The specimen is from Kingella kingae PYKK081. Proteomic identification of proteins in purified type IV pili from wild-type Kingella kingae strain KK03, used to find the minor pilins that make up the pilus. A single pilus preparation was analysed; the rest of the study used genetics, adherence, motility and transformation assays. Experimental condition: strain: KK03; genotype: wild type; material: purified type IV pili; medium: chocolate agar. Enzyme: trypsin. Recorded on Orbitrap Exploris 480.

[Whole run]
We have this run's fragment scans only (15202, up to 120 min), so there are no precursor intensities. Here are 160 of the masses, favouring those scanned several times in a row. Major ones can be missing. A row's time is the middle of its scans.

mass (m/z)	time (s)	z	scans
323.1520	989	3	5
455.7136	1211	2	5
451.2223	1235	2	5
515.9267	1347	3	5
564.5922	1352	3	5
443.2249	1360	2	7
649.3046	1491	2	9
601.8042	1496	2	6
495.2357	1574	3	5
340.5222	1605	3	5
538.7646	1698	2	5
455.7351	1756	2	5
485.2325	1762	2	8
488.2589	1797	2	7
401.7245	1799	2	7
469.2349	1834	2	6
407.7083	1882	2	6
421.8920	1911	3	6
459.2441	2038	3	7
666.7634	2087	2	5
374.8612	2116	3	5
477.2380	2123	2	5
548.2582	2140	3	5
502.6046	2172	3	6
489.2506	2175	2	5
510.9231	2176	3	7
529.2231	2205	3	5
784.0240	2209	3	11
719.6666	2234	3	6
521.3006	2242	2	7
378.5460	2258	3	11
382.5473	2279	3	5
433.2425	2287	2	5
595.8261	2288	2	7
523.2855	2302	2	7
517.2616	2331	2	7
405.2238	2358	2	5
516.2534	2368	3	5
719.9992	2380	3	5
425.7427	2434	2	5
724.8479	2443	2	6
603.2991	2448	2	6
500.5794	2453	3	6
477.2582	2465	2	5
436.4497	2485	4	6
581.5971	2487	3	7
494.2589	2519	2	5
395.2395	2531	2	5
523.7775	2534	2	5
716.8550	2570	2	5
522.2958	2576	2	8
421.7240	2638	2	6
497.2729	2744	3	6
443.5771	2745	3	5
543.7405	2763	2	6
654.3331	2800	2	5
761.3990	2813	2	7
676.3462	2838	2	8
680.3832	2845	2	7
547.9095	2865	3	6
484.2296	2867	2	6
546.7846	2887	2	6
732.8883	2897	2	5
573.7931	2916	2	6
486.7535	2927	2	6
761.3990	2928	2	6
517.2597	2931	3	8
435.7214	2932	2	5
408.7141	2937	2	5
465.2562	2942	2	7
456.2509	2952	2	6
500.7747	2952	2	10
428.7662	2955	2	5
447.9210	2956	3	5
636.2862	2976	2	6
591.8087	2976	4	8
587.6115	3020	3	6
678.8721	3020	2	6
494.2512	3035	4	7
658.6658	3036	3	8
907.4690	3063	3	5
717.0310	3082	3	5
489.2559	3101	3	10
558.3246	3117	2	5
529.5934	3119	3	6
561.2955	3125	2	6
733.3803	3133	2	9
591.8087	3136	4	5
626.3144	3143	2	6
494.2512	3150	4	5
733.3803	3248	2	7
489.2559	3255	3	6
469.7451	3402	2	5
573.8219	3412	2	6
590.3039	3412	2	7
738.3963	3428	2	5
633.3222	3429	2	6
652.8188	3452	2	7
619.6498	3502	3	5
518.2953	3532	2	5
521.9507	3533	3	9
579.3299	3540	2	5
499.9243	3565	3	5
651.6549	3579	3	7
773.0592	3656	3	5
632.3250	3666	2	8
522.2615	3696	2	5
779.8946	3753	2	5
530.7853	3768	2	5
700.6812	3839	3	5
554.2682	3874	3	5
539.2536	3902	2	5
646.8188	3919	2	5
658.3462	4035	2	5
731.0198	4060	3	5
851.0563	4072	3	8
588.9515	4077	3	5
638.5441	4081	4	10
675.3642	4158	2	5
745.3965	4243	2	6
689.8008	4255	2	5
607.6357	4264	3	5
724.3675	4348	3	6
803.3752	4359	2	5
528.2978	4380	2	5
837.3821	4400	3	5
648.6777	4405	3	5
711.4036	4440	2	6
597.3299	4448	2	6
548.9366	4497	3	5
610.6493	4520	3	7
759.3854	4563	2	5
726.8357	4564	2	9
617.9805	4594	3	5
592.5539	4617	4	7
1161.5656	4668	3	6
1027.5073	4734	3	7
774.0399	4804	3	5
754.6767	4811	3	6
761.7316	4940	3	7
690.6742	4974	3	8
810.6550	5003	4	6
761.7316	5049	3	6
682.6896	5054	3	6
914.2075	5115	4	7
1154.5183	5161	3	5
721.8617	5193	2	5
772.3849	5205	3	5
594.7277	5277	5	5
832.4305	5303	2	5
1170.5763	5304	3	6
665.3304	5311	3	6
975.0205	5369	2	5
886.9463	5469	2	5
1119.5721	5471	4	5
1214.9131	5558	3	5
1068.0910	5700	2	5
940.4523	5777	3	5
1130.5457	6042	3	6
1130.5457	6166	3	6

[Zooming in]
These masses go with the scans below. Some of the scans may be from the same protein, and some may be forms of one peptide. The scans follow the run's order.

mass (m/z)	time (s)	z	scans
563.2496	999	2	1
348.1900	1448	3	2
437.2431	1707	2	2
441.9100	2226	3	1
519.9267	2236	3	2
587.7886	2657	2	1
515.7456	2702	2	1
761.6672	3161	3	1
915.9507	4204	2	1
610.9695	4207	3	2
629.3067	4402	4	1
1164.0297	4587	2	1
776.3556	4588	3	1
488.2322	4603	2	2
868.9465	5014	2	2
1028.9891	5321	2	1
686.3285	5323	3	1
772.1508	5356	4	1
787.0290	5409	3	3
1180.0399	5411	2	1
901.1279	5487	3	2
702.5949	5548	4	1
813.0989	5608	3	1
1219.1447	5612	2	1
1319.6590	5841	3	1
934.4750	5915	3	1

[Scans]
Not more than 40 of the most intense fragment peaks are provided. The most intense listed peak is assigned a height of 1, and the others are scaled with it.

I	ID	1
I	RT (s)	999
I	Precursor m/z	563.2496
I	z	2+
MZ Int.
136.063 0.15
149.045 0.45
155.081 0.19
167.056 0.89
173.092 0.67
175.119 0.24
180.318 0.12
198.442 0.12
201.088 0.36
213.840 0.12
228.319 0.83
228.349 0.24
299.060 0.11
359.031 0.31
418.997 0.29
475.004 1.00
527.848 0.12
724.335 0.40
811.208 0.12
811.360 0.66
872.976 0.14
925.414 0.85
Candidate sequences:
- AENSGNNTYR (prob. 90%)
From: Serralysin (NCTC10529_01671, A0AAX2J4U5)
Interpreted peaks: y8 at 925.414 | a2 at 173.092 | y6 at 724.335 | b2 at 201.088 | y1 at 175.119

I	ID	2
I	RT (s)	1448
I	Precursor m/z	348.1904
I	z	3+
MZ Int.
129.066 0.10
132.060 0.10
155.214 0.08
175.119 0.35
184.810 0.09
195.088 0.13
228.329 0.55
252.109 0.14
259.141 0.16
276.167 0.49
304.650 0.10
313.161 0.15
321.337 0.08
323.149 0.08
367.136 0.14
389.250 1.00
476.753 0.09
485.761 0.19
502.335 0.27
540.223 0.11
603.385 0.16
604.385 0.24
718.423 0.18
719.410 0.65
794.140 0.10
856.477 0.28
Candidate sequences:
- AGGHDTIITR isolated at M+2 (prob. 99%)
From: Serralysin (NCTC10529_01671, A0AAX2J4U5)
Interpreted peaks: y3 at 389.250 | y2 at 276.167 | y1 at 175.119 | y4 at 502.335 | y5 isotope at 604.385 | y6 at 718.423 | y5 at 603.385 | y2-NH3 at 259.141 | int GGHD at 367.136 | int GGH at 252.109 | int GH at 195.088 | b2 at 129.066 | y9-NH3++ at 476.753 | b4 at 323.149

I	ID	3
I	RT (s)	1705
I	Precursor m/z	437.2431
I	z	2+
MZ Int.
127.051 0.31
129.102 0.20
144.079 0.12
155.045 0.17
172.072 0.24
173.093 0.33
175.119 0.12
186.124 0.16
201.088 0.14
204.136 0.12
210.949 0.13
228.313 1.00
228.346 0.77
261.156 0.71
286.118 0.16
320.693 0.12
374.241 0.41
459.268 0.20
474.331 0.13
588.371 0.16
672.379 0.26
Candidate sequences:
- GNNTLIGGK (prob. 99%)
From: Serralysin (NCTC10529_01671, A0AAX2J4U5)
Interpreted peaks: y3 at 261.156 | y4 at 374.241 | b2 at 172.072 | y1-H2O at 129.102 | b2-NH3 at 155.045 | y6 at 588.371 | b3 at 286.118 | y2-H2O at 186.124 | y2 at 204.136 | a2 at 144.079

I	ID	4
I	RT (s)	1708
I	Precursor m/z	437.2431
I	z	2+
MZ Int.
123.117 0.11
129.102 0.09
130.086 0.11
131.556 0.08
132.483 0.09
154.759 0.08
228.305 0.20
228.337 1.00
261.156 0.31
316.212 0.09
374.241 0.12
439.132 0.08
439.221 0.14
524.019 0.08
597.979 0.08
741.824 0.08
Candidate sequences:
- GNNTLIGGK (prob. 90%)
From: Serralysin (NCTC10529_01671, A0AAX2J4U5)
Interpreted peaks: y3 at 261.156 | y4 at 374.241 | y1-NH3 at 130.086 | y1-H2O at 129.102

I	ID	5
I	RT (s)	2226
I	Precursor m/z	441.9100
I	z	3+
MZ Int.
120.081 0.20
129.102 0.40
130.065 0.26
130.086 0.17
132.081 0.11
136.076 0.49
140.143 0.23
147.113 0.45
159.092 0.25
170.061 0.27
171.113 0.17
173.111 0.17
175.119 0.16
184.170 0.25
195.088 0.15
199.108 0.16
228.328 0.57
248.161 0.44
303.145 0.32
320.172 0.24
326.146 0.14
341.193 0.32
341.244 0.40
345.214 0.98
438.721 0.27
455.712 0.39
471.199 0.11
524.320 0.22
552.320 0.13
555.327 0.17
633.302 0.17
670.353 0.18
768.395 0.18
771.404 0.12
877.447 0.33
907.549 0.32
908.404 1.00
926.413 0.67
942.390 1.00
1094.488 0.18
Candidate sequences:
- TSHLITDTLGHK isolated at M+1 (prob. 80%)
- something unlisted (prob. 20%)
From: Serralysin (NCTC10529_01671, A0AAX2J4U5), if the peptide is right
Interpreted peaks: y1 at 147.113 | y1-H2O at 129.102 | y3 at 341.193 | a5 at 524.320 | b7 at 768.395 | y6 at 670.353 | y1-NH3 at 130.086 | y5 at 555.327 | b3 at 326.146 | b5 at 552.320 | y7 at 771.404

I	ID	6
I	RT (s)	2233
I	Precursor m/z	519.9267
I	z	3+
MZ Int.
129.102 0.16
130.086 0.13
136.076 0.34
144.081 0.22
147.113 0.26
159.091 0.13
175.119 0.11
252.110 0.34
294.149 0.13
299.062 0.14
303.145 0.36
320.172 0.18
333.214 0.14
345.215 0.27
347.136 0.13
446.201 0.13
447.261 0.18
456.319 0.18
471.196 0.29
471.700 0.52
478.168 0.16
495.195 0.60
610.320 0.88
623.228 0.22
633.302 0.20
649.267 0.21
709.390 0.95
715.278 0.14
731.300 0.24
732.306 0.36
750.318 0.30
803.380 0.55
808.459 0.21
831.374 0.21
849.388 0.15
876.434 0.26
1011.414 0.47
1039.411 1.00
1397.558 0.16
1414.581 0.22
Candidate sequences:
- NHNEPGTVVYNSVK (prob. 99%)
From: Serralysin (NCTC10529_01671, A0AAX2J4U5)
Interpreted peaks: y6 at 709.390 | y5 at 610.320 | b4 at 495.195 | b7-H2O at 732.306 | Y immonium at 136.076 | b2 at 252.110 | b7 at 750.318 | y1 at 147.113 | b8-H2O at 831.374 | b6 at 649.267 | y7 at 808.459 | y4 at 447.261 | y1-H2O at 129.102 | b4-NH3 at 478.168 | b8 at 849.388 | y3 at 333.214 | y1-NH3 at 130.086

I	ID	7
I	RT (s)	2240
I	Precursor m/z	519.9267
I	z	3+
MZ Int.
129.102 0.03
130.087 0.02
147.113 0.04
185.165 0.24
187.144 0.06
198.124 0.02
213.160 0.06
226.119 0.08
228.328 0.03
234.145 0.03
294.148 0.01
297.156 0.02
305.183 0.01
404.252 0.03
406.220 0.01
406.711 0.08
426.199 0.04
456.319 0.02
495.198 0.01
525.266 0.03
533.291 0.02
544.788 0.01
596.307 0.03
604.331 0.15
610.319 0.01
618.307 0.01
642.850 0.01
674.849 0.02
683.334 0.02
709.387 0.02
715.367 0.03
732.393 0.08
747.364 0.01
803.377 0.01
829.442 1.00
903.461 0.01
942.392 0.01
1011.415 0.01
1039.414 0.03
The same precursor as scan 6 and at about the same time. Recurring here: that scan's b4, y1, y5 and y6.
Candidate sequences:
- NHNEPGTVVYNSVK (prob. 90%)
From: Serralysin (NCTC10529_01671, A0AAX2J4U5)
Interpreted peaks: y1 at 147.113 | y1-H2O at 129.102 | y5-NH3++ at 297.156 | y6 at 709.387 | y1-NH3 at 130.087 | y5 at 610.319 | b4 at 495.198

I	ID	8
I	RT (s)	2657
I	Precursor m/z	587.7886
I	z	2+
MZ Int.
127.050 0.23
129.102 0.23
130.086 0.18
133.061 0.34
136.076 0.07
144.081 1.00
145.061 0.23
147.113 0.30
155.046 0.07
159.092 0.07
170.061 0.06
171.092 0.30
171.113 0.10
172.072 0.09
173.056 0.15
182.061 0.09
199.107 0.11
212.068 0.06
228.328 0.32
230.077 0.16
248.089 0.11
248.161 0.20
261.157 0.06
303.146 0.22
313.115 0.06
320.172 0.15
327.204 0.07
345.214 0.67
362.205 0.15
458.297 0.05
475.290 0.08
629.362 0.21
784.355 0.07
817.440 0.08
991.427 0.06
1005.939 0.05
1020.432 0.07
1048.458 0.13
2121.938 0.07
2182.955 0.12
Candidate sequences:
- GNDADNIITGGK (prob. 90%)
From: Serralysin (NCTC10529_01671, A0AAX2J4U5)
Interpreted peaks: y1 at 147.113 | y1-H2O at 129.102 | y1-NH3 at 130.086 | y4 at 362.205 | b2 at 172.072 | y5 at 475.290 | y8 at 817.440 | b2-NH3 at 155.046 | y3 at 261.157

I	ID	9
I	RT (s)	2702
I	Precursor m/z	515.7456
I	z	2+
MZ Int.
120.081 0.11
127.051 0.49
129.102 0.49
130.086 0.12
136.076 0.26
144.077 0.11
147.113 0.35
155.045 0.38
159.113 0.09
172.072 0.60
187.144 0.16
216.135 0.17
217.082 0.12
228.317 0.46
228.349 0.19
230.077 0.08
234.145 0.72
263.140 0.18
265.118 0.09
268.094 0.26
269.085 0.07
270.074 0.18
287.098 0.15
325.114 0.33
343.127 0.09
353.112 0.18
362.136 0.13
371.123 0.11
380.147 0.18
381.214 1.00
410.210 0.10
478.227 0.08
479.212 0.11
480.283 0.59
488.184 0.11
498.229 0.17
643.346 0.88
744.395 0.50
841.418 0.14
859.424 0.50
Candidate sequences:
- GNDTYVFSK (prob. 99%)
From: Serralysin (NCTC10529_01671, A0AAX2J4U5)
Interpreted peaks: y3 at 381.214 | y5 at 643.346 | y2 at 234.145 | b2 at 172.072 | y4 at 480.283 | y7 at 859.424 | y6 at 744.395 | y1-H2O at 129.102 | b2-NH3 at 155.045 | y1 at 147.113 | Y immonium at 136.076 | int YV at 263.140 | b3-NH3 at 270.074 | int DTY at 380.147 | y2-H2O at 216.135 | b3 at 287.098 | y7-H2O at 841.418 | int DTY-H2O at 362.136 | int DT at 217.082 | y1-NH3 at 130.086 | int DTYV at 479.212 | F immonium at 120.081 | b4-NH3 at 371.123 | a2 at 144.077 | int YVF at 410.210 | int TY at 265.118 | y8-H2O++ at 478.227 | int ND at 230.077

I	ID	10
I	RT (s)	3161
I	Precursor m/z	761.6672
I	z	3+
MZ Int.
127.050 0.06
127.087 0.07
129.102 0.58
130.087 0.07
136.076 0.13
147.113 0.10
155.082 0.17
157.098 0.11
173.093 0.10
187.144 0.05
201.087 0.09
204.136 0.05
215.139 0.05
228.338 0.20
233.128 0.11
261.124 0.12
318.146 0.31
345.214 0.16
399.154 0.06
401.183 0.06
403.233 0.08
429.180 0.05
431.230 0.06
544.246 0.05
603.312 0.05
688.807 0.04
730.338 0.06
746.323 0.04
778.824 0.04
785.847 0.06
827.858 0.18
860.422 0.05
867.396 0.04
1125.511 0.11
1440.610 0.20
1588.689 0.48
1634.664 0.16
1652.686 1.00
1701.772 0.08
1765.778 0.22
Candidate sequences:
- AEGPYLPDGEENSGHSVM[+15.9949]SYK (prob. 90%)
From: Serralysin (NCTC10529_01671, A0AAX2J4U5)
Interpreted peaks: y15 at 1652.686 | y1-H2O at 129.102 | y15-CH4SO at 1588.689 | int GPY at 318.146 | y16 at 1765.778 | y13 at 1440.610 | int GP at 155.082 | y15-H2O at 1634.664 | Y immonium at 136.076 | int PY at 261.124 | int PY-CO at 233.128 | y10 at 1125.511 | y1 at 147.113 | a2 at 173.093 | b2 at 201.087 | y16-CH4SO at 1701.772 | int GP-CO at 127.087 | y1-NH3 at 130.087 | y6 at 730.338 | int PDGE at 399.154 | int GPYL at 431.230 | y4 at 544.246 | y7 at 867.396

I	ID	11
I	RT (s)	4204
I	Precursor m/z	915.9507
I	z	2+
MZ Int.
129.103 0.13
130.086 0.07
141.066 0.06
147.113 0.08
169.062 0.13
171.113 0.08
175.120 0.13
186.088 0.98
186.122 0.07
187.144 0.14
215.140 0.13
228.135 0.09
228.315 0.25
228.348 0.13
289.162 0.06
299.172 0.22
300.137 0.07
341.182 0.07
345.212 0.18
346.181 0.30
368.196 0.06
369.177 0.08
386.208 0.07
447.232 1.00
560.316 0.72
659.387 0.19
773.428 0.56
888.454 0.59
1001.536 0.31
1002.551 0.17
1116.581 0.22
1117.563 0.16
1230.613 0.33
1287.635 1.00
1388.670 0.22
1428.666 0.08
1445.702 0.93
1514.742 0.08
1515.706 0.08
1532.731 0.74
Candidate sequences:
- ANLSGTGNDLDNVITGNR (prob. 99%)
From: Serralysin (NCTC10529_01671, A0AAX2J4U5)
Interpreted peaks: y12 at 1287.635 | y4 at 447.232 | b2 at 186.088 | y14 at 1445.702 | y15 at 1532.731 | y5 at 560.316 | y8 at 888.454 | y7 at 773.428 | y11 at 1230.613 | y9 at 1001.536 | y3 at 346.181 | y10 at 1116.581 | y13 at 1388.670 | b3 at 299.172 | y6 at 659.387 | int IT-CO at 187.144 | y1 at 175.120 | int IT at 215.140 | b2-NH3 at 169.062 | int NL at 228.135 | b4-NH3 at 369.177 | y14-NH3 at 1428.666 | y15-NH3 at 1515.706 | y15-H2O at 1514.742 | b4 at 386.208 | y2 at 289.162 | b4-H2O at 368.196

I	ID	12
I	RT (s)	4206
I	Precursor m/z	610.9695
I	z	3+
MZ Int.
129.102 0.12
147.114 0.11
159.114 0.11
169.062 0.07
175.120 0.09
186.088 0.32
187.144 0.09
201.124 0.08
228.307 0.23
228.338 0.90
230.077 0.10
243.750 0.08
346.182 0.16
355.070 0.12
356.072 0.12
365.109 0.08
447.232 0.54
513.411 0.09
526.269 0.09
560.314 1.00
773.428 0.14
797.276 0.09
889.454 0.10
Same neutral mass as scan 11, in a different charge state and at about the same time. Recurring here: scan 11's b2, y1, y3, y4, y5 and y7.
Candidate sequences:
- ANLSGTGNDLDNVITGNR (prob. 90%)
From: Serralysin (NCTC10529_01671, A0AAX2J4U5)
Interpreted peaks: y5 at 560.314 | y4 at 447.232 | b2 at 186.088 | y3 at 346.182 | y7 at 773.428 | int ND at 230.077 | b6-H2O at 526.269 | y1 at 175.120 | int LS at 201.124 | b2-NH3 at 169.062

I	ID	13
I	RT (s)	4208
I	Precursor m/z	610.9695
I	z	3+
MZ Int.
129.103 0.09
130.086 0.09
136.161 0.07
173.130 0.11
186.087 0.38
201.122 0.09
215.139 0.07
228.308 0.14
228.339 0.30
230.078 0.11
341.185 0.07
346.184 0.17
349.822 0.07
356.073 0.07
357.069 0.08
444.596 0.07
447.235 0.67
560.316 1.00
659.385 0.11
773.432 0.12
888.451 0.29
Same precursor as scan 12 and at about the same time. The peaks in common include that scan's b2, y3, y4, y5 and y7.
Candidate sequences:
- ANLSGTGNDLDNVITGNR (prob. 90%)
From: Serralysin (NCTC10529_01671, A0AAX2J4U5)
Interpreted peaks: y5 at 560.316 | y4 at 447.235 | b2 at 186.087 | y8 at 888.451 | y3 at 346.184 | y7 at 773.432 | y6 at 659.385 | int ND at 230.078 | int LS-CO at 173.130 | int LS at 201.122 | int IT at 215.139

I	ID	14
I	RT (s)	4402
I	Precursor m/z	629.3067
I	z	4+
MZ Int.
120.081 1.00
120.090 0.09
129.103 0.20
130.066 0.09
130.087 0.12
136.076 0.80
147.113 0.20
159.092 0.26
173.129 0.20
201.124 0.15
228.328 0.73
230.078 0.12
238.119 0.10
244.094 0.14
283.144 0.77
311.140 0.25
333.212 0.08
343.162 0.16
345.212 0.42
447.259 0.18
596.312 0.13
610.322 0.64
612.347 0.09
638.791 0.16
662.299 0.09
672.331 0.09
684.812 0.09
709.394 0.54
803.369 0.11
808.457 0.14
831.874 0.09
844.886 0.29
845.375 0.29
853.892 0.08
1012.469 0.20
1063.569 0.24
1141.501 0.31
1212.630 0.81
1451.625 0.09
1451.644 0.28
Against scan 6, this peptide measures about 956.44 Da heavier. Recurring here: that scan's y1, y3, y4, y5, y6 and y7. Shifted by that mass: that scan's b4 to 1451.625 (b11 here).
Candidate sequences:
- FYFDDLRNHNEPGTVVYNSVK (prob. 90%)
From: Serralysin (NCTC10529_01671, A0AAX2J4U5)
Interpreted peaks: F immonium at 120.081 | Y immonium at 136.076 | a2 at 283.144 | y5 at 610.322 | y6 at 709.394 | b14-H2O++ at 844.886 | b14-NH3++ at 845.375 | b2 at 311.140 | y10 at 1063.569 | y1 at 147.113 | int TV-CO at 173.129 | y1-H2O at 129.103 | y4 at 447.259 | int TV at 201.124 | y7 at 808.457 | int NE at 244.094 | y1-NH3 at 130.087 | b13++ at 803.369 | b11 at 1451.625 | y3 at 333.212 | b14++ at 853.892

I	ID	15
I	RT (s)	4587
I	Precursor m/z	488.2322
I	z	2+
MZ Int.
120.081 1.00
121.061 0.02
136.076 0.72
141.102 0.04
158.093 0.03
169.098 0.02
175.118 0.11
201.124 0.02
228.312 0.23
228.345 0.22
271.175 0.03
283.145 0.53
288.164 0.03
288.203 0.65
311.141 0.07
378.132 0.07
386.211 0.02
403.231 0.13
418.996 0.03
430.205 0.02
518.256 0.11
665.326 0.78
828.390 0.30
Candidate sequences:
- FYFDDLR (prob. 99%)
From: Serralysin (NCTC10529_01671, A0AAX2J4U5)
Interpreted peaks: F immonium at 120.081 | y5 at 665.326 | Y immonium at 136.076 | y2 at 288.203 | a2 at 283.145 | y6 at 828.390 | y3 at 403.231 | y4 at 518.256 | y1 at 175.118 | int FDD at 378.132 | b2 at 311.141 | y2-NH3 at 271.175 | y1-NH3 at 158.093

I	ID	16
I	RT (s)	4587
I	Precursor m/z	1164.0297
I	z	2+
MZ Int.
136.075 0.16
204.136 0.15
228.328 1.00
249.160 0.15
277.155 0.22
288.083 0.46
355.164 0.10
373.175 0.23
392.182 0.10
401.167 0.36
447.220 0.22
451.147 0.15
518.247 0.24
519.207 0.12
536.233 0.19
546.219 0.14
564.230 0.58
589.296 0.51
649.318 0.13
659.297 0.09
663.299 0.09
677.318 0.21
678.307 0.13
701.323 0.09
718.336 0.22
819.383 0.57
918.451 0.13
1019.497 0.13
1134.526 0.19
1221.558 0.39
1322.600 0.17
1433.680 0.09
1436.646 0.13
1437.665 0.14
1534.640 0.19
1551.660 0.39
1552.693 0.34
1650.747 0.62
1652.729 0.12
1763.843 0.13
Candidate sequences:
- GDDIYIVDNTSDTVTEAANEGK (prob. 99%)
From: Serralysin (NCTC10529_01671, A0AAX2J4U5)
Interpreted peaks: y16 at 1650.747 | b5 at 564.230 | y8 at 819.383 | y6 at 589.296 | b3 at 288.083 | y15 at 1551.660 | y12 at 1221.558 | b4 at 401.167 | y4 at 447.220 | y7 at 718.336 | int IY at 277.155 | b6 at 677.318 | a5 at 536.233 | y15-NH3 at 1534.640 | y11 at 1134.526 | y13 at 1322.600 | Y immonium at 136.075 | y2 at 204.136 | int IY-CO at 249.160 | b5-H2O at 546.219 | y9 at 918.451 | a6 at 649.318 | y17 at 1763.843 | y14 at 1436.646 | y10 at 1019.497 | int DIY at 392.182 | b6-H2O at 659.297

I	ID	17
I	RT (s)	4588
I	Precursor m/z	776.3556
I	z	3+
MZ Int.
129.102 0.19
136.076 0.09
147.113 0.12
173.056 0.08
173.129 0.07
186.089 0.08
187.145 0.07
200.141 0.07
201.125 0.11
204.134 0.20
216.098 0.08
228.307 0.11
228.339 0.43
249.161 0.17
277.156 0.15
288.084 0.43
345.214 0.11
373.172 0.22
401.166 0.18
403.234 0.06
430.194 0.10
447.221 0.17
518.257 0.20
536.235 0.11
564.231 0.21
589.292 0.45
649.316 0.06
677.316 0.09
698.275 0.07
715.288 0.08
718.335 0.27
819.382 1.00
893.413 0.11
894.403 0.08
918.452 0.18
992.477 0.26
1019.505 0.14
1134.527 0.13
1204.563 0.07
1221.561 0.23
The same neutral mass as scan 16, at another charge and at about the same time. The peaks in common include that scan's y4, y6, y7, y8, y9, y10, y11 and y12.
Candidate sequences:
- GDDIYIVDNTSDTVTEAANEGK (prob. 99%)
From: Serralysin (NCTC10529_01671, A0AAX2J4U5)
Interpreted peaks: y8 at 819.382 | y6 at 589.292 | b3 at 288.084 | y7 at 718.335 | y12 at 1221.561 | a4 at 373.172 | b5 at 564.231 | y5 at 518.257 | y2 at 204.134 | y1-H2O at 129.102 | b4 at 401.166 | y9 at 918.452 | y4 at 447.221 | int IY-CO at 249.161 | int IY at 277.156 | y10 at 1019.505 | y11 at 1134.527 | y1 at 147.113 | a5 at 536.235 | int TV at 201.125 | y4-NH3 at 430.194 | b6 at 677.316 | Y immonium at 136.076 | int AN at 186.089 | b2 at 173.056 | int NT at 216.098 | int TV-CO at 173.129 | a6 at 649.316

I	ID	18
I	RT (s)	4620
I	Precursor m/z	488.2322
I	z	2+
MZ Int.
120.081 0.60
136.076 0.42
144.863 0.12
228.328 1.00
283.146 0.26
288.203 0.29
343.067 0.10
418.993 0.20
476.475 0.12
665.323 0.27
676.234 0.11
Candidate sequences:
- FYFDDLR (prob. 90%)
From: Serralysin (NCTC10529_01671, A0AAX2J4U5)
Interpreted peaks: F immonium at 120.081 | Y immonium at 136.076 | y2 at 288.203 | y5 at 665.323 | a2 at 283.146

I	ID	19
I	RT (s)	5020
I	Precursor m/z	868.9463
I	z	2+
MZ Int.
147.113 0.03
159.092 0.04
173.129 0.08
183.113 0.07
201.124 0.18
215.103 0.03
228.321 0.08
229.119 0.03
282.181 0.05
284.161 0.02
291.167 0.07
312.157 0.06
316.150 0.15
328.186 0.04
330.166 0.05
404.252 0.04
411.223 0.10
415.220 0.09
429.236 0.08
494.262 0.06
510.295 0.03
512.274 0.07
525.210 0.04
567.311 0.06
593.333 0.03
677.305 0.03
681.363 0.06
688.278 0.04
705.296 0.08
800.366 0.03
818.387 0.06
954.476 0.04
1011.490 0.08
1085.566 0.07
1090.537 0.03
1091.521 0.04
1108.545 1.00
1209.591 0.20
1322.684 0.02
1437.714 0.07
Candidate sequences:
- VTVDLTPGSWNYIGSK (prob. 99%)
From: Serralysin (NCTC10529_01671, A0AAX2J4U5)
Interpreted peaks: y10 at 1108.545 | y11 at 1209.591 | b2 at 201.124 | int TVD at 316.150 | b4 at 415.220 | a2 at 173.129 | int TVDL at 429.236 | y9 at 1011.490 | int PGSWNY at 705.296 | y3 at 291.167 | b2-H2O at 183.113 | y13 at 1437.714 | int DLT-H2O at 312.157 | y5 at 567.311 | y6 at 681.363 | b3-H2O at 282.181 | int DLT at 330.166 | y10-NH3 at 1091.521 | W immonium at 159.092 | int VDL at 328.186 | y4 at 404.252 | y8 at 954.476 | int VD at 215.103 | y1 at 147.113 | int DL at 229.119 | b5-H2O at 510.295 | y10-H2O at 1090.537 | y12 at 1322.684

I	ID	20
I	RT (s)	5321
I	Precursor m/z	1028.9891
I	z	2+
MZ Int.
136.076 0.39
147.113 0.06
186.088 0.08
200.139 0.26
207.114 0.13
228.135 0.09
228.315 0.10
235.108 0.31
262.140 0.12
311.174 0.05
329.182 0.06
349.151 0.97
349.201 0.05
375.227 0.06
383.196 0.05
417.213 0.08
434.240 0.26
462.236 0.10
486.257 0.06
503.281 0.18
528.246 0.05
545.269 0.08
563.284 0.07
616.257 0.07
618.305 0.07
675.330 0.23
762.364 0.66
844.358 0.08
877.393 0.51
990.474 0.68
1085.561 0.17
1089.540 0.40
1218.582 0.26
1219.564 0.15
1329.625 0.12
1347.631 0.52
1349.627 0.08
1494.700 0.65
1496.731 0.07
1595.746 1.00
Candidate sequences:
- YANITFEEVLDSGDQLDK (prob. 99%)
From: Serralysin (NCTC10529_01671, A0AAX2J4U5)
Interpreted peaks: y14 at 1595.746 | b3 at 349.151 | y9 at 990.474 | y7 at 762.364 | y13 at 1494.700 | y12 at 1347.631 | y8 at 877.393 | y10 at 1089.540 | Y immonium at 136.076 | b2 at 235.108 | a4 at 434.240 | y11 at 1218.582 | int NI-CO at 200.139 | y6 at 675.330 | y4 at 503.281 | a2 at 207.114 | y12-H2O at 1329.625 | y2 at 262.140 | b4 at 462.236 | int NI at 228.135 | int AN at 186.088 | y5 at 618.305 | b5 at 563.284 | y4-NH3 at 486.257 | y3 at 375.227 | y1 at 147.113 | int NIT at 329.182 | int NIT-H2O at 311.174

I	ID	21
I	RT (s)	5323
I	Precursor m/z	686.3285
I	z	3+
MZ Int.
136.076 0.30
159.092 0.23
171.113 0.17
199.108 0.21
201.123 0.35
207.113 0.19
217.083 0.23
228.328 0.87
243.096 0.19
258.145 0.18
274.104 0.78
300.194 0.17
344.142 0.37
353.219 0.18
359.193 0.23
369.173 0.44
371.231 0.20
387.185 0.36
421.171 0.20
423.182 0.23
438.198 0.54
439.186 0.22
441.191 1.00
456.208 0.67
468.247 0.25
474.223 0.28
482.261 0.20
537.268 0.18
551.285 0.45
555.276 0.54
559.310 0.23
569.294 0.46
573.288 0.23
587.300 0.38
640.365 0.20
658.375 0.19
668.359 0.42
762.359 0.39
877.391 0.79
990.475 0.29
The same neutral mass as scan 20, in a different charge state and at about the same time. The peaks in common include scan 20's y7, y8 and y9.
Candidate sequences:
- YANITFEEVLDSGDQLDK (prob. 60%)
- something unlisted (prob. 40%)
From: Serralysin (NCTC10529_01671, A0AAX2J4U5), if the peptide is right
Interpreted peaks: y8 at 877.391 | y7 at 762.359 | Y immonium at 136.076 | y9 at 990.475 | a2 at 207.113

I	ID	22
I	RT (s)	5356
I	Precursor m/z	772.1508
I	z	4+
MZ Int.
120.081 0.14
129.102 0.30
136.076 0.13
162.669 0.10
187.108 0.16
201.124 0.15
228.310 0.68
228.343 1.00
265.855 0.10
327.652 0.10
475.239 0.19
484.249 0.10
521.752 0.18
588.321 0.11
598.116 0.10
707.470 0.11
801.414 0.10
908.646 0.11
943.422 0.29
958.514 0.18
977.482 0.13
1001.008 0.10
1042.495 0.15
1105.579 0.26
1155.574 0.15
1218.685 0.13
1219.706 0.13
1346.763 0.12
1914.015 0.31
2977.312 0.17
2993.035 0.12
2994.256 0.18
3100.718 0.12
Candidate sequences:
- DLRDSNQNVIQTGQGLQIFDLAALHYR (prob. 90%)
From: Serralysin (NCTC10529_01671, A0AAX2J4U5)
Interpreted peaks: y17-NH3 at 1914.015 | b8 at 943.422 | y9 at 1105.579 | y3 at 475.239 | b9++ at 521.752 | y8 at 958.514 | a2 at 201.124 | b9 at 1042.495 | b10 at 1155.574 | F immonium at 120.081 | Y immonium at 136.076 | y10 at 1218.685 | y4 at 588.321

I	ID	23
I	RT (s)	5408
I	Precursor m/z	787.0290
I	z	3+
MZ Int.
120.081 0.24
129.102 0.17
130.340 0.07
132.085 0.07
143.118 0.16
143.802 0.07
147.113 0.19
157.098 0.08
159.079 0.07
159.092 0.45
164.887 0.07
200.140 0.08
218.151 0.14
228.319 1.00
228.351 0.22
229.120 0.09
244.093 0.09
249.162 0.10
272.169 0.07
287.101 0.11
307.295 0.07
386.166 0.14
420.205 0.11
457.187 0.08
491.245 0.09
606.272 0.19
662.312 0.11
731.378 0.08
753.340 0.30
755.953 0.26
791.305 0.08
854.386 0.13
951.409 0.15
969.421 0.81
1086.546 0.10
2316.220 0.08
Candidate sequences:
- VGNDIYIWDGSGIDTFDASDAK (prob. 99%)
From: Serralysin (NCTC10529_01671, A0AAX2J4U5)
Interpreted peaks: y9 at 969.421 | W immonium at 159.092 | y7 at 753.340 | F immonium at 120.081 | y1 at 147.113 | y6 at 606.272 | a2 at 129.102 | y9-H2O at 951.409 | y2 at 218.151 | b4 at 386.166 | y8 at 854.386 | int GND at 287.101 | y4 at 420.205 | b6 at 662.312 | int DI at 229.120 | y5 at 491.245 | b2 at 157.098 | y2-H2O at 200.140

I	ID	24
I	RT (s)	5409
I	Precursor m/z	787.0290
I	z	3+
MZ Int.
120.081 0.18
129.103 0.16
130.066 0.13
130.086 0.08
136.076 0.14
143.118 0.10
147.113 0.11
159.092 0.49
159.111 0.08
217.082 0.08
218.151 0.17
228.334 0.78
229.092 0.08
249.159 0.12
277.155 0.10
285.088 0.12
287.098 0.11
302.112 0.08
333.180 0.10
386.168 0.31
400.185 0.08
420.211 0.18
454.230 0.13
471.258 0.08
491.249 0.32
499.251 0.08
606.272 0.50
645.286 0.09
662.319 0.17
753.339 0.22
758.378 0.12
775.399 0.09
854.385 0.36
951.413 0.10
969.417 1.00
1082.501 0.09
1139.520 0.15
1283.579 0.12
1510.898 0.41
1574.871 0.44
Same precursor as scan 23 and at about the same time. Shared peaks include that scan's y1, y2, y4, y5, y6, y7, y8 and y9.
Candidate sequences:
- VGNDIYIWDGSGIDTFDASDAK (prob. 99%)
From: Serralysin (NCTC10529_01671, A0AAX2J4U5)
Interpreted peaks: y9 at 969.417 | y6 at 606.272 | W immonium at 159.092 | y8 at 854.385 | y5 at 491.249 | b4 at 386.168 | y7 at 753.339 | y4 at 420.211 | F immonium at 120.081 | b6 at 662.319 | y2 at 218.151 | a2 at 129.103 | y11 at 1139.520 | Y immonium at 136.076 | b7-NH3 at 758.378 | y13 at 1283.579 | int IY-CO at 249.159 | int GND at 287.098 | y1 at 147.113 | int IY at 277.155 | y3 at 333.180 | y9-H2O at 951.413 | b6-NH3 at 645.286 | y10 at 1082.501 | b7 at 775.399 | b5 at 499.251 | a5 at 471.258 | int GNDI at 400.185 | y1-NH3 at 130.086 | int DT at 217.082 | int WD at 302.112

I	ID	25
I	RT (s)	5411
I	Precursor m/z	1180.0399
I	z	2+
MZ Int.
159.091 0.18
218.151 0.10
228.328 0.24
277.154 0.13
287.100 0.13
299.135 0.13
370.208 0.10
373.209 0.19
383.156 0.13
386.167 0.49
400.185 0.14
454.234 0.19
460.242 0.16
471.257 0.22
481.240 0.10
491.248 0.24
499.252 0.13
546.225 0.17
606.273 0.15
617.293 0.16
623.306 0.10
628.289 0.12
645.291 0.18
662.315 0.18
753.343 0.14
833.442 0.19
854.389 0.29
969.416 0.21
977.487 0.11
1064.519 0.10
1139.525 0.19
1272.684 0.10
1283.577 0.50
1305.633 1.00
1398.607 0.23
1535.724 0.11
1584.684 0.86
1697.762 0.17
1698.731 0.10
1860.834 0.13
Same neutral mass as scan 23, at another charge and at about the same time. Recurring here: scan 23's b4, b6, y2, y5, y6, y7, y8 and y9.
Candidate sequences:
- VGNDIYIWDGSGIDTFDASDAK (prob. 99%)
From: Serralysin (NCTC10529_01671, A0AAX2J4U5)
Interpreted peaks: y15 at 1584.684 | y13 at 1283.577 | b4 at 386.167 | y8 at 854.389 | y5 at 491.248 | y14 at 1398.607 | a5 at 471.257 | y9 at 969.416 | y11 at 1139.525 | W immonium at 159.091 | b6-NH3 at 645.291 | b6 at 662.315 | y16 at 1697.762 | y6 at 606.273 | y7 at 753.343 | int GNDI at 400.185 | b5 at 499.252 | int GND at 287.100 | y17 at 1860.834 | int IY at 277.154 | b5-H2O at 481.240 | y2 at 218.151

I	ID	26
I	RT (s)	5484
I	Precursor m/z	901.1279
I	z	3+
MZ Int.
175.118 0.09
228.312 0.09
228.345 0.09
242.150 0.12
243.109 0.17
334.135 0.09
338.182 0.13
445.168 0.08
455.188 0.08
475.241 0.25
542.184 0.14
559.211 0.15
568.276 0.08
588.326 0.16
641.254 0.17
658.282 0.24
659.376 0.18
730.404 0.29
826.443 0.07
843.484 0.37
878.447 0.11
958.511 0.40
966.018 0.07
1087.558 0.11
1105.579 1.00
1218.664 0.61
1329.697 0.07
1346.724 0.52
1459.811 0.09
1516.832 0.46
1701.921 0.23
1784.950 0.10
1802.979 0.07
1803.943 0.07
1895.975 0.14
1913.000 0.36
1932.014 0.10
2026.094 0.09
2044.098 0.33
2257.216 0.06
Compared with scan 22, the neutral mass is about 384.21 Da lighter. Shared peaks include that scan's y3, y4, y8, y9 and y10. Shifted by that mass: that scan's b8 to 559.211 (b5 here), b9 to 658.282 (b6 here).
Candidate sequences:
- DSNQNVIQTGQGLQIFDLAALHYR (prob. 99%)
From: Serralysin (NCTC10529_01671, A0AAX2J4U5)
Interpreted peaks: y9 at 1105.579 | y10 at 1218.664 | y11 at 1346.724 | y13 at 1516.832 | y8 at 958.511 | y7 at 843.484 | y17-H2O at 1913.000 | y18 at 2044.098 | y6 at 730.404 | y3 at 475.241 | b6 at 658.282 | y15 at 1701.921 | b6-NH3 at 641.254 | int NQ at 243.109 | y4 at 588.326 | b5 at 559.211 | b5-NH3 at 542.184 | y2 at 338.182 | int IQ at 242.150 | y16-H2O at 1784.950 | y12 at 1459.811 | y18-H2O at 2026.094 | y1 at 175.118 | b4 at 445.168 | y11-NH3 at 1329.697 | y17++ at 966.018 | y20 at 2257.216

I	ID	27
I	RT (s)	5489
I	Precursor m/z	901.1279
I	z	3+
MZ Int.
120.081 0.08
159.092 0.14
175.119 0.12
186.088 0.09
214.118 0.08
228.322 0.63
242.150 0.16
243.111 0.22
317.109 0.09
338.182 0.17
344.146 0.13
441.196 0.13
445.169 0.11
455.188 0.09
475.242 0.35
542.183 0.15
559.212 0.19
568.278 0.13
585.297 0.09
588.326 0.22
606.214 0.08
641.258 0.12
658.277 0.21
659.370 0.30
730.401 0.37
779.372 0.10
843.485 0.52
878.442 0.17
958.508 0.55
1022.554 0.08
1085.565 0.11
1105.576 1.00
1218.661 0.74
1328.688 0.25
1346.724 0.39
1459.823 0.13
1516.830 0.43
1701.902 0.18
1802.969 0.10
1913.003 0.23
The same precursor as scan 26 and at about the same time. Recurring here: that scan's y6, y7, y8, y9, y10, y11, y13 and y15.
Candidate sequences:
- DSNQNVIQTGQGLQIFDLAALHYR (prob. 99%)
From: Serralysin (NCTC10529_01671, A0AAX2J4U5)
Interpreted peaks: y9 at 1105.576 | y10 at 1218.661 | y8 at 958.508 | y7 at 843.485 | y13 at 1516.830 | y11 at 1346.724 | y6 at 730.401 | y3 at 475.242 | y5 at 659.370 | y17-H2O at 1913.003 | int NQ at 243.111 | y4 at 588.326 | b6 at 658.277 | b5 at 559.212 | y15 at 1701.902 | y2 at 338.182 | int IQ at 242.150 | b5-NH3 at 542.183 | y1 at 175.119 | b6-NH3 at 641.258 | b4 at 445.169 | y16 at 1802.969 | b3 at 317.109 | int GQ at 186.088 | F immonium at 120.081 | int NV at 214.118 | y18++ at 1022.554

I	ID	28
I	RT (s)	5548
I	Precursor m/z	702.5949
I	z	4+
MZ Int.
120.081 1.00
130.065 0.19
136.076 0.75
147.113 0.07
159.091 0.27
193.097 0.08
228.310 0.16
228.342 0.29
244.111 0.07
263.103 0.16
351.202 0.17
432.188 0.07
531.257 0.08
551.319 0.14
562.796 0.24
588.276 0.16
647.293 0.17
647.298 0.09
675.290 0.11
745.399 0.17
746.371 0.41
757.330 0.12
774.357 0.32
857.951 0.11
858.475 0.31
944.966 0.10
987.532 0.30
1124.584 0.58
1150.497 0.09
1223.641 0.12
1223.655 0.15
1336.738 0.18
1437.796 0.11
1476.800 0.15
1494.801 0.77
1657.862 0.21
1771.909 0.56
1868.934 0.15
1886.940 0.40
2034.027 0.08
Candidate sequences:
- VPYGNGWFDGGYGTLVHEIGHSLGFK (prob. 99%)
From: Serralysin (NCTC10529_01671, A0AAX2J4U5)
Interpreted peaks: F immonium at 120.081 | y14 at 1494.801 | Y immonium at 136.076 | y10 at 1124.584 | y17 at 1771.909 | y18 at 1886.940 | b7 at 774.357 | y8 at 858.475 | y9 at 987.532 | W immonium at 159.091 | y10++ at 562.796 | y15 at 1657.862 | y12 at 1336.738 | y7 at 745.399 | y3 at 351.202 | b6 at 588.276 | int FD at 263.103 | y14-H2O at 1476.800 | y11 at 1223.655 | y18-H2O at 1868.934 | y5 at 551.319 | b7-NH3 at 757.330 | int PYGNGW at 675.290 | y13 at 1437.796 | y16++ at 857.951 | b11 at 1150.497 | y19 at 2034.027 | b5 at 531.257 | y1 at 147.113 | int PYGN at 432.188

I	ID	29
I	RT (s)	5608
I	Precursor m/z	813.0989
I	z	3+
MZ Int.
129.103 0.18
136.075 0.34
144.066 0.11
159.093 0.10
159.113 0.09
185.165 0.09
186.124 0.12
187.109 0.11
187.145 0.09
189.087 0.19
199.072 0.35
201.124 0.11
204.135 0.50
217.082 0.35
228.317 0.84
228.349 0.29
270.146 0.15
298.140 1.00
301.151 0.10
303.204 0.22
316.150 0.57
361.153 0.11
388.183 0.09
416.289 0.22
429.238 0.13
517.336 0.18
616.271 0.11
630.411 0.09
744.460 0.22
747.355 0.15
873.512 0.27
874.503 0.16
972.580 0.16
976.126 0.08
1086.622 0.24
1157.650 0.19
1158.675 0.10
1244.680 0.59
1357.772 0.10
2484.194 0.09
Candidate sequences:
- DTVISSVNYTLSANVENLTLVGK (prob. 99%)
From: Serralysin (NCTC10529_01671, A0AAX2J4U5)
Interpreted peaks: b3-H2O at 298.140 | y12 at 1244.680 | b3 at 316.150 | y2 at 204.135 | b2-H2O at 199.072 | b2 at 217.082 | Y immonium at 136.075 | y8 at 873.512 | y10 at 1086.622 | y7 at 744.460 | y4 at 416.289 | y3 at 303.204 | y11 at 1157.650 | a2 at 189.087 | y1-H2O at 129.103 | y5 at 517.336 | y9 at 972.580 | b4 at 429.238 | y2-H2O at 186.124 | y2-NH3 at 187.109 | int TV at 201.124 | y13 at 1357.772 | int SVN at 301.151 | int SSVN at 388.183 | y6 at 630.411

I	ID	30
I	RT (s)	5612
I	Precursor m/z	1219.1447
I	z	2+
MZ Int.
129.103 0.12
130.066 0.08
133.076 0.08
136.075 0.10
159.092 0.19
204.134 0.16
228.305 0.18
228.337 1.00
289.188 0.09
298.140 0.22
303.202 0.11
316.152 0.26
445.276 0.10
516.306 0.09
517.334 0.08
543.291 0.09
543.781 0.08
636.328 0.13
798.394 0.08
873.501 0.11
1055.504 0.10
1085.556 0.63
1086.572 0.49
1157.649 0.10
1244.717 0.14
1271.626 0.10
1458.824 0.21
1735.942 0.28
The same neutral mass as scan 29, in a different charge state and at about the same time. Recurring here: scan 29's b3, y2, y3, y5, y8 and y11.
Candidate sequences:
- DTVISSVNYTLSANVENLTLVGK (prob. 90%)
From: Serralysin (NCTC10529_01671, A0AAX2J4U5)
Interpreted peaks: y16 at 1735.942 | b3 at 316.152 | b3-H2O at 298.140 | y14 at 1458.824 | y2 at 204.134 | y1-H2O at 129.103 | y8 at 873.501 | y3 at 303.202 | y11 at 1157.649 | Y immonium at 136.075 | y5 at 517.334 | b8-H2O at 798.394

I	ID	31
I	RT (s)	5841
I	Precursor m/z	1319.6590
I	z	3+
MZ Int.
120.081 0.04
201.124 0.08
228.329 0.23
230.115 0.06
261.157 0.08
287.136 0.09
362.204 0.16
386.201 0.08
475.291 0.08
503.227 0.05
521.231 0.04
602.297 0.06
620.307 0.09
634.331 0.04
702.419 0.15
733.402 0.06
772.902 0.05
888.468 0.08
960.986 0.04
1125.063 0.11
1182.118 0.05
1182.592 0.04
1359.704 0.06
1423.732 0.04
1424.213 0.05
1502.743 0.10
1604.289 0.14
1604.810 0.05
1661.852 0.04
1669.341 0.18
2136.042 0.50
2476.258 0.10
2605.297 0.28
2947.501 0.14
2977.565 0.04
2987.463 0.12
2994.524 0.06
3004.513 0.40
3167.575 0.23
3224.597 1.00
Relative to scan 8, this peptide measures about 2782.39 Da heavier. Recurring here: scan 8's y3, y4 and y5.
Candidate sequences:
- VTGQSFIGYGTQIENLIGSAFNDTLRGNDADNIITGGK (prob. 99%)
From: Serralysin (NCTC10529_01671, A0AAX2J4U5)
Interpreted peaks: y31 at 3224.597 | y21 at 2136.042 | y29 at 3004.513 | y25 at 2605.297 | y30 at 3167.575 | y32++ at 1669.341 | y4 at 362.204 | y7 at 702.419 | y28 at 2947.501 | y31-NH3++ at 1604.289 | y29-NH3 at 2987.463 | y22++ at 1125.063 | y24 at 2476.258 | y29++ at 1502.743 | int TGQ at 287.136 | b6 at 620.307 | b2 at 201.124 | y9 at 888.468 | y5 at 475.291 | y3 at 261.157 | b4 at 386.201 | b6-H2O at 602.297 | int TQ at 230.115 | b7 at 733.402 | y26++ at 1359.704 | y15++ at 772.902 | y27++ at 1423.732 | y18++ at 960.986 | F immonium at 120.081

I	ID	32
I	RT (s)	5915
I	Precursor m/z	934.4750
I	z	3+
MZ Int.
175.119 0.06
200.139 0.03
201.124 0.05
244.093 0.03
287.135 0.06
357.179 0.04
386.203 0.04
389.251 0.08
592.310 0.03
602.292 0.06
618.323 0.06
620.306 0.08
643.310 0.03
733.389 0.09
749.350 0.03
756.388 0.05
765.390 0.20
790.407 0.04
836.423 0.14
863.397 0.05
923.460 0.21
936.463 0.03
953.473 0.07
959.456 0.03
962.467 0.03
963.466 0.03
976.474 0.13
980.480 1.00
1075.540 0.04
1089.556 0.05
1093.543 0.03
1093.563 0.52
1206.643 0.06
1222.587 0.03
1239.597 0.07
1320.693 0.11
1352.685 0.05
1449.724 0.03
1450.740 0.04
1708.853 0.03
Compared with scan 31, this peptide measures about 1155.55 Da lighter. Recurring here: that scan's b2, b4, b6 and b7. Shifted by that mass: that scan's y21 to 980.480 (y9 here), y24 to 1320.693 (y12 here), y25 to 1449.724 (y13 here).
Candidate sequences:
- VTGQSFIGYGTQIENLIGSAFNDTLR (prob. 99%)
From: Serralysin (NCTC10529_01671, A0AAX2J4U5)
Interpreted peaks: y9 at 980.480 | y10 at 1093.563 | y8 at 923.460 | y6 at 765.390 | y7 at 836.423 | y12 at 1320.693 | b7 at 733.389 | b6 at 620.306 | y3 at 389.251 | b9 at 953.473 | b12 at 1239.597 | b6-H2O at 602.292 | y5 at 618.323 | int TGQ at 287.135 | y1 at 175.119 | y11 at 1206.643 | b13 at 1352.685 | b2 at 201.124 | b4 at 386.203 | int IEN at 357.179 | b8 at 790.407 | b16 at 1708.853 | y9-H2O isotope at 963.466 | int EN at 244.093 | y13 at 1449.724 | y9-H2O at 962.467 | a6 at 592.310

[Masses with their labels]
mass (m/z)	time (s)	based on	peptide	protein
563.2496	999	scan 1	AENSGNNTYR	Serralysin (A0AAX2J4U5)
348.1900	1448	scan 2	AGGHDTIITR isolated at M+2	Serralysin (A0AAX2J4U5)
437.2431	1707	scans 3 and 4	GNNTLIGGK	Serralysin (A0AAX2J4U5)
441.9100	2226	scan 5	TSHLITDTLGHK isolated at M+1 (uncertain)	Serralysin (A0AAX2J4U5), if the peptide is right
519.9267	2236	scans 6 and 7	NHNEPGTVVYNSVK	Serralysin (A0AAX2J4U5)
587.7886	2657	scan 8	GNDADNIITGGK	Serralysin (A0AAX2J4U5)
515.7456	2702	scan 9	GNDTYVFSK	Serralysin (A0AAX2J4U5)
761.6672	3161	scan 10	AEGPYLPDGEENSGHSVM[+15.9949]SYK	Serralysin (A0AAX2J4U5)
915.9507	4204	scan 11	ANLSGTGNDLDNVITGNR	Serralysin (A0AAX2J4U5)
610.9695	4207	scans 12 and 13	ANLSGTGNDLDNVITGNR	Serralysin (A0AAX2J4U5)
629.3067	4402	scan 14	FYFDDLRNHNEPGTVVYNSVK	Serralysin (A0AAX2J4U5)
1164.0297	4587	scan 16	GDDIYIVDNTSDTVTEAANEGK	Serralysin (A0AAX2J4U5)
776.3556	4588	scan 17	GDDIYIVDNTSDTVTEAANEGK	Serralysin (A0AAX2J4U5)
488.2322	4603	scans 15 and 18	FYFDDLR	Serralysin (A0AAX2J4U5)
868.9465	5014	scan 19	VTVDLTPGSWNYIGSK	Serralysin (A0AAX2J4U5)
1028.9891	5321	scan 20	YANITFEEVLDSGDQLDK	Serralysin (A0AAX2J4U5)
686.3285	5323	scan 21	YANITFEEVLDSGDQLDK (uncertain)	Serralysin (A0AAX2J4U5), if the peptide is right
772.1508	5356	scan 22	DLRDSNQNVIQTGQGLQIFDLAALHYR	Serralysin (A0AAX2J4U5)
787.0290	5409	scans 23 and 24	VGNDIYIWDGSGIDTFDASDAK	Serralysin (A0AAX2J4U5)
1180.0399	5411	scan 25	VGNDIYIWDGSGIDTFDASDAK	Serralysin (A0AAX2J4U5)
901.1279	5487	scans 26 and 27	DSNQNVIQTGQGLQIFDLAALHYR	Serralysin (A0AAX2J4U5)
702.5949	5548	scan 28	VPYGNGWFDGGYGTLVHEIGHSLGFK	Serralysin (A0AAX2J4U5)
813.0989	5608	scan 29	DTVISSVNYTLSANVENLTLVGK	Serralysin (A0AAX2J4U5)
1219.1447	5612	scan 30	DTVISSVNYTLSANVENLTLVGK	Serralysin (A0AAX2J4U5)
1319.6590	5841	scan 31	VTGQSFIGYGTQIENLIGSAFNDTLRGNDADNIITGGK	Serralysin (A0AAX2J4U5)
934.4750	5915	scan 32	VTGQSFIGYGTQIENLIGSAFNDTLR	Serralysin (A0AAX2J4U5)

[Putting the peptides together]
- Scans 1, 2, 3, 4, 6, 7, 8, 9, 10, 11, 12, 13, 14, 15, 16, 17, 18, 19, 20, 22, 23, 24, 25, 26, 27, 28, 29, 30, 31 and 32: 20 peptides of Serralysin (NCTC10529_01671, A0AAX2J4U5). These scans cover residues 563-580, 587-607, 682-707, 719-766, 772-781, 790-811, 814-829, 842-879 and 907-997 of its 1113 residues. Scans 5 and 21 may belong here too.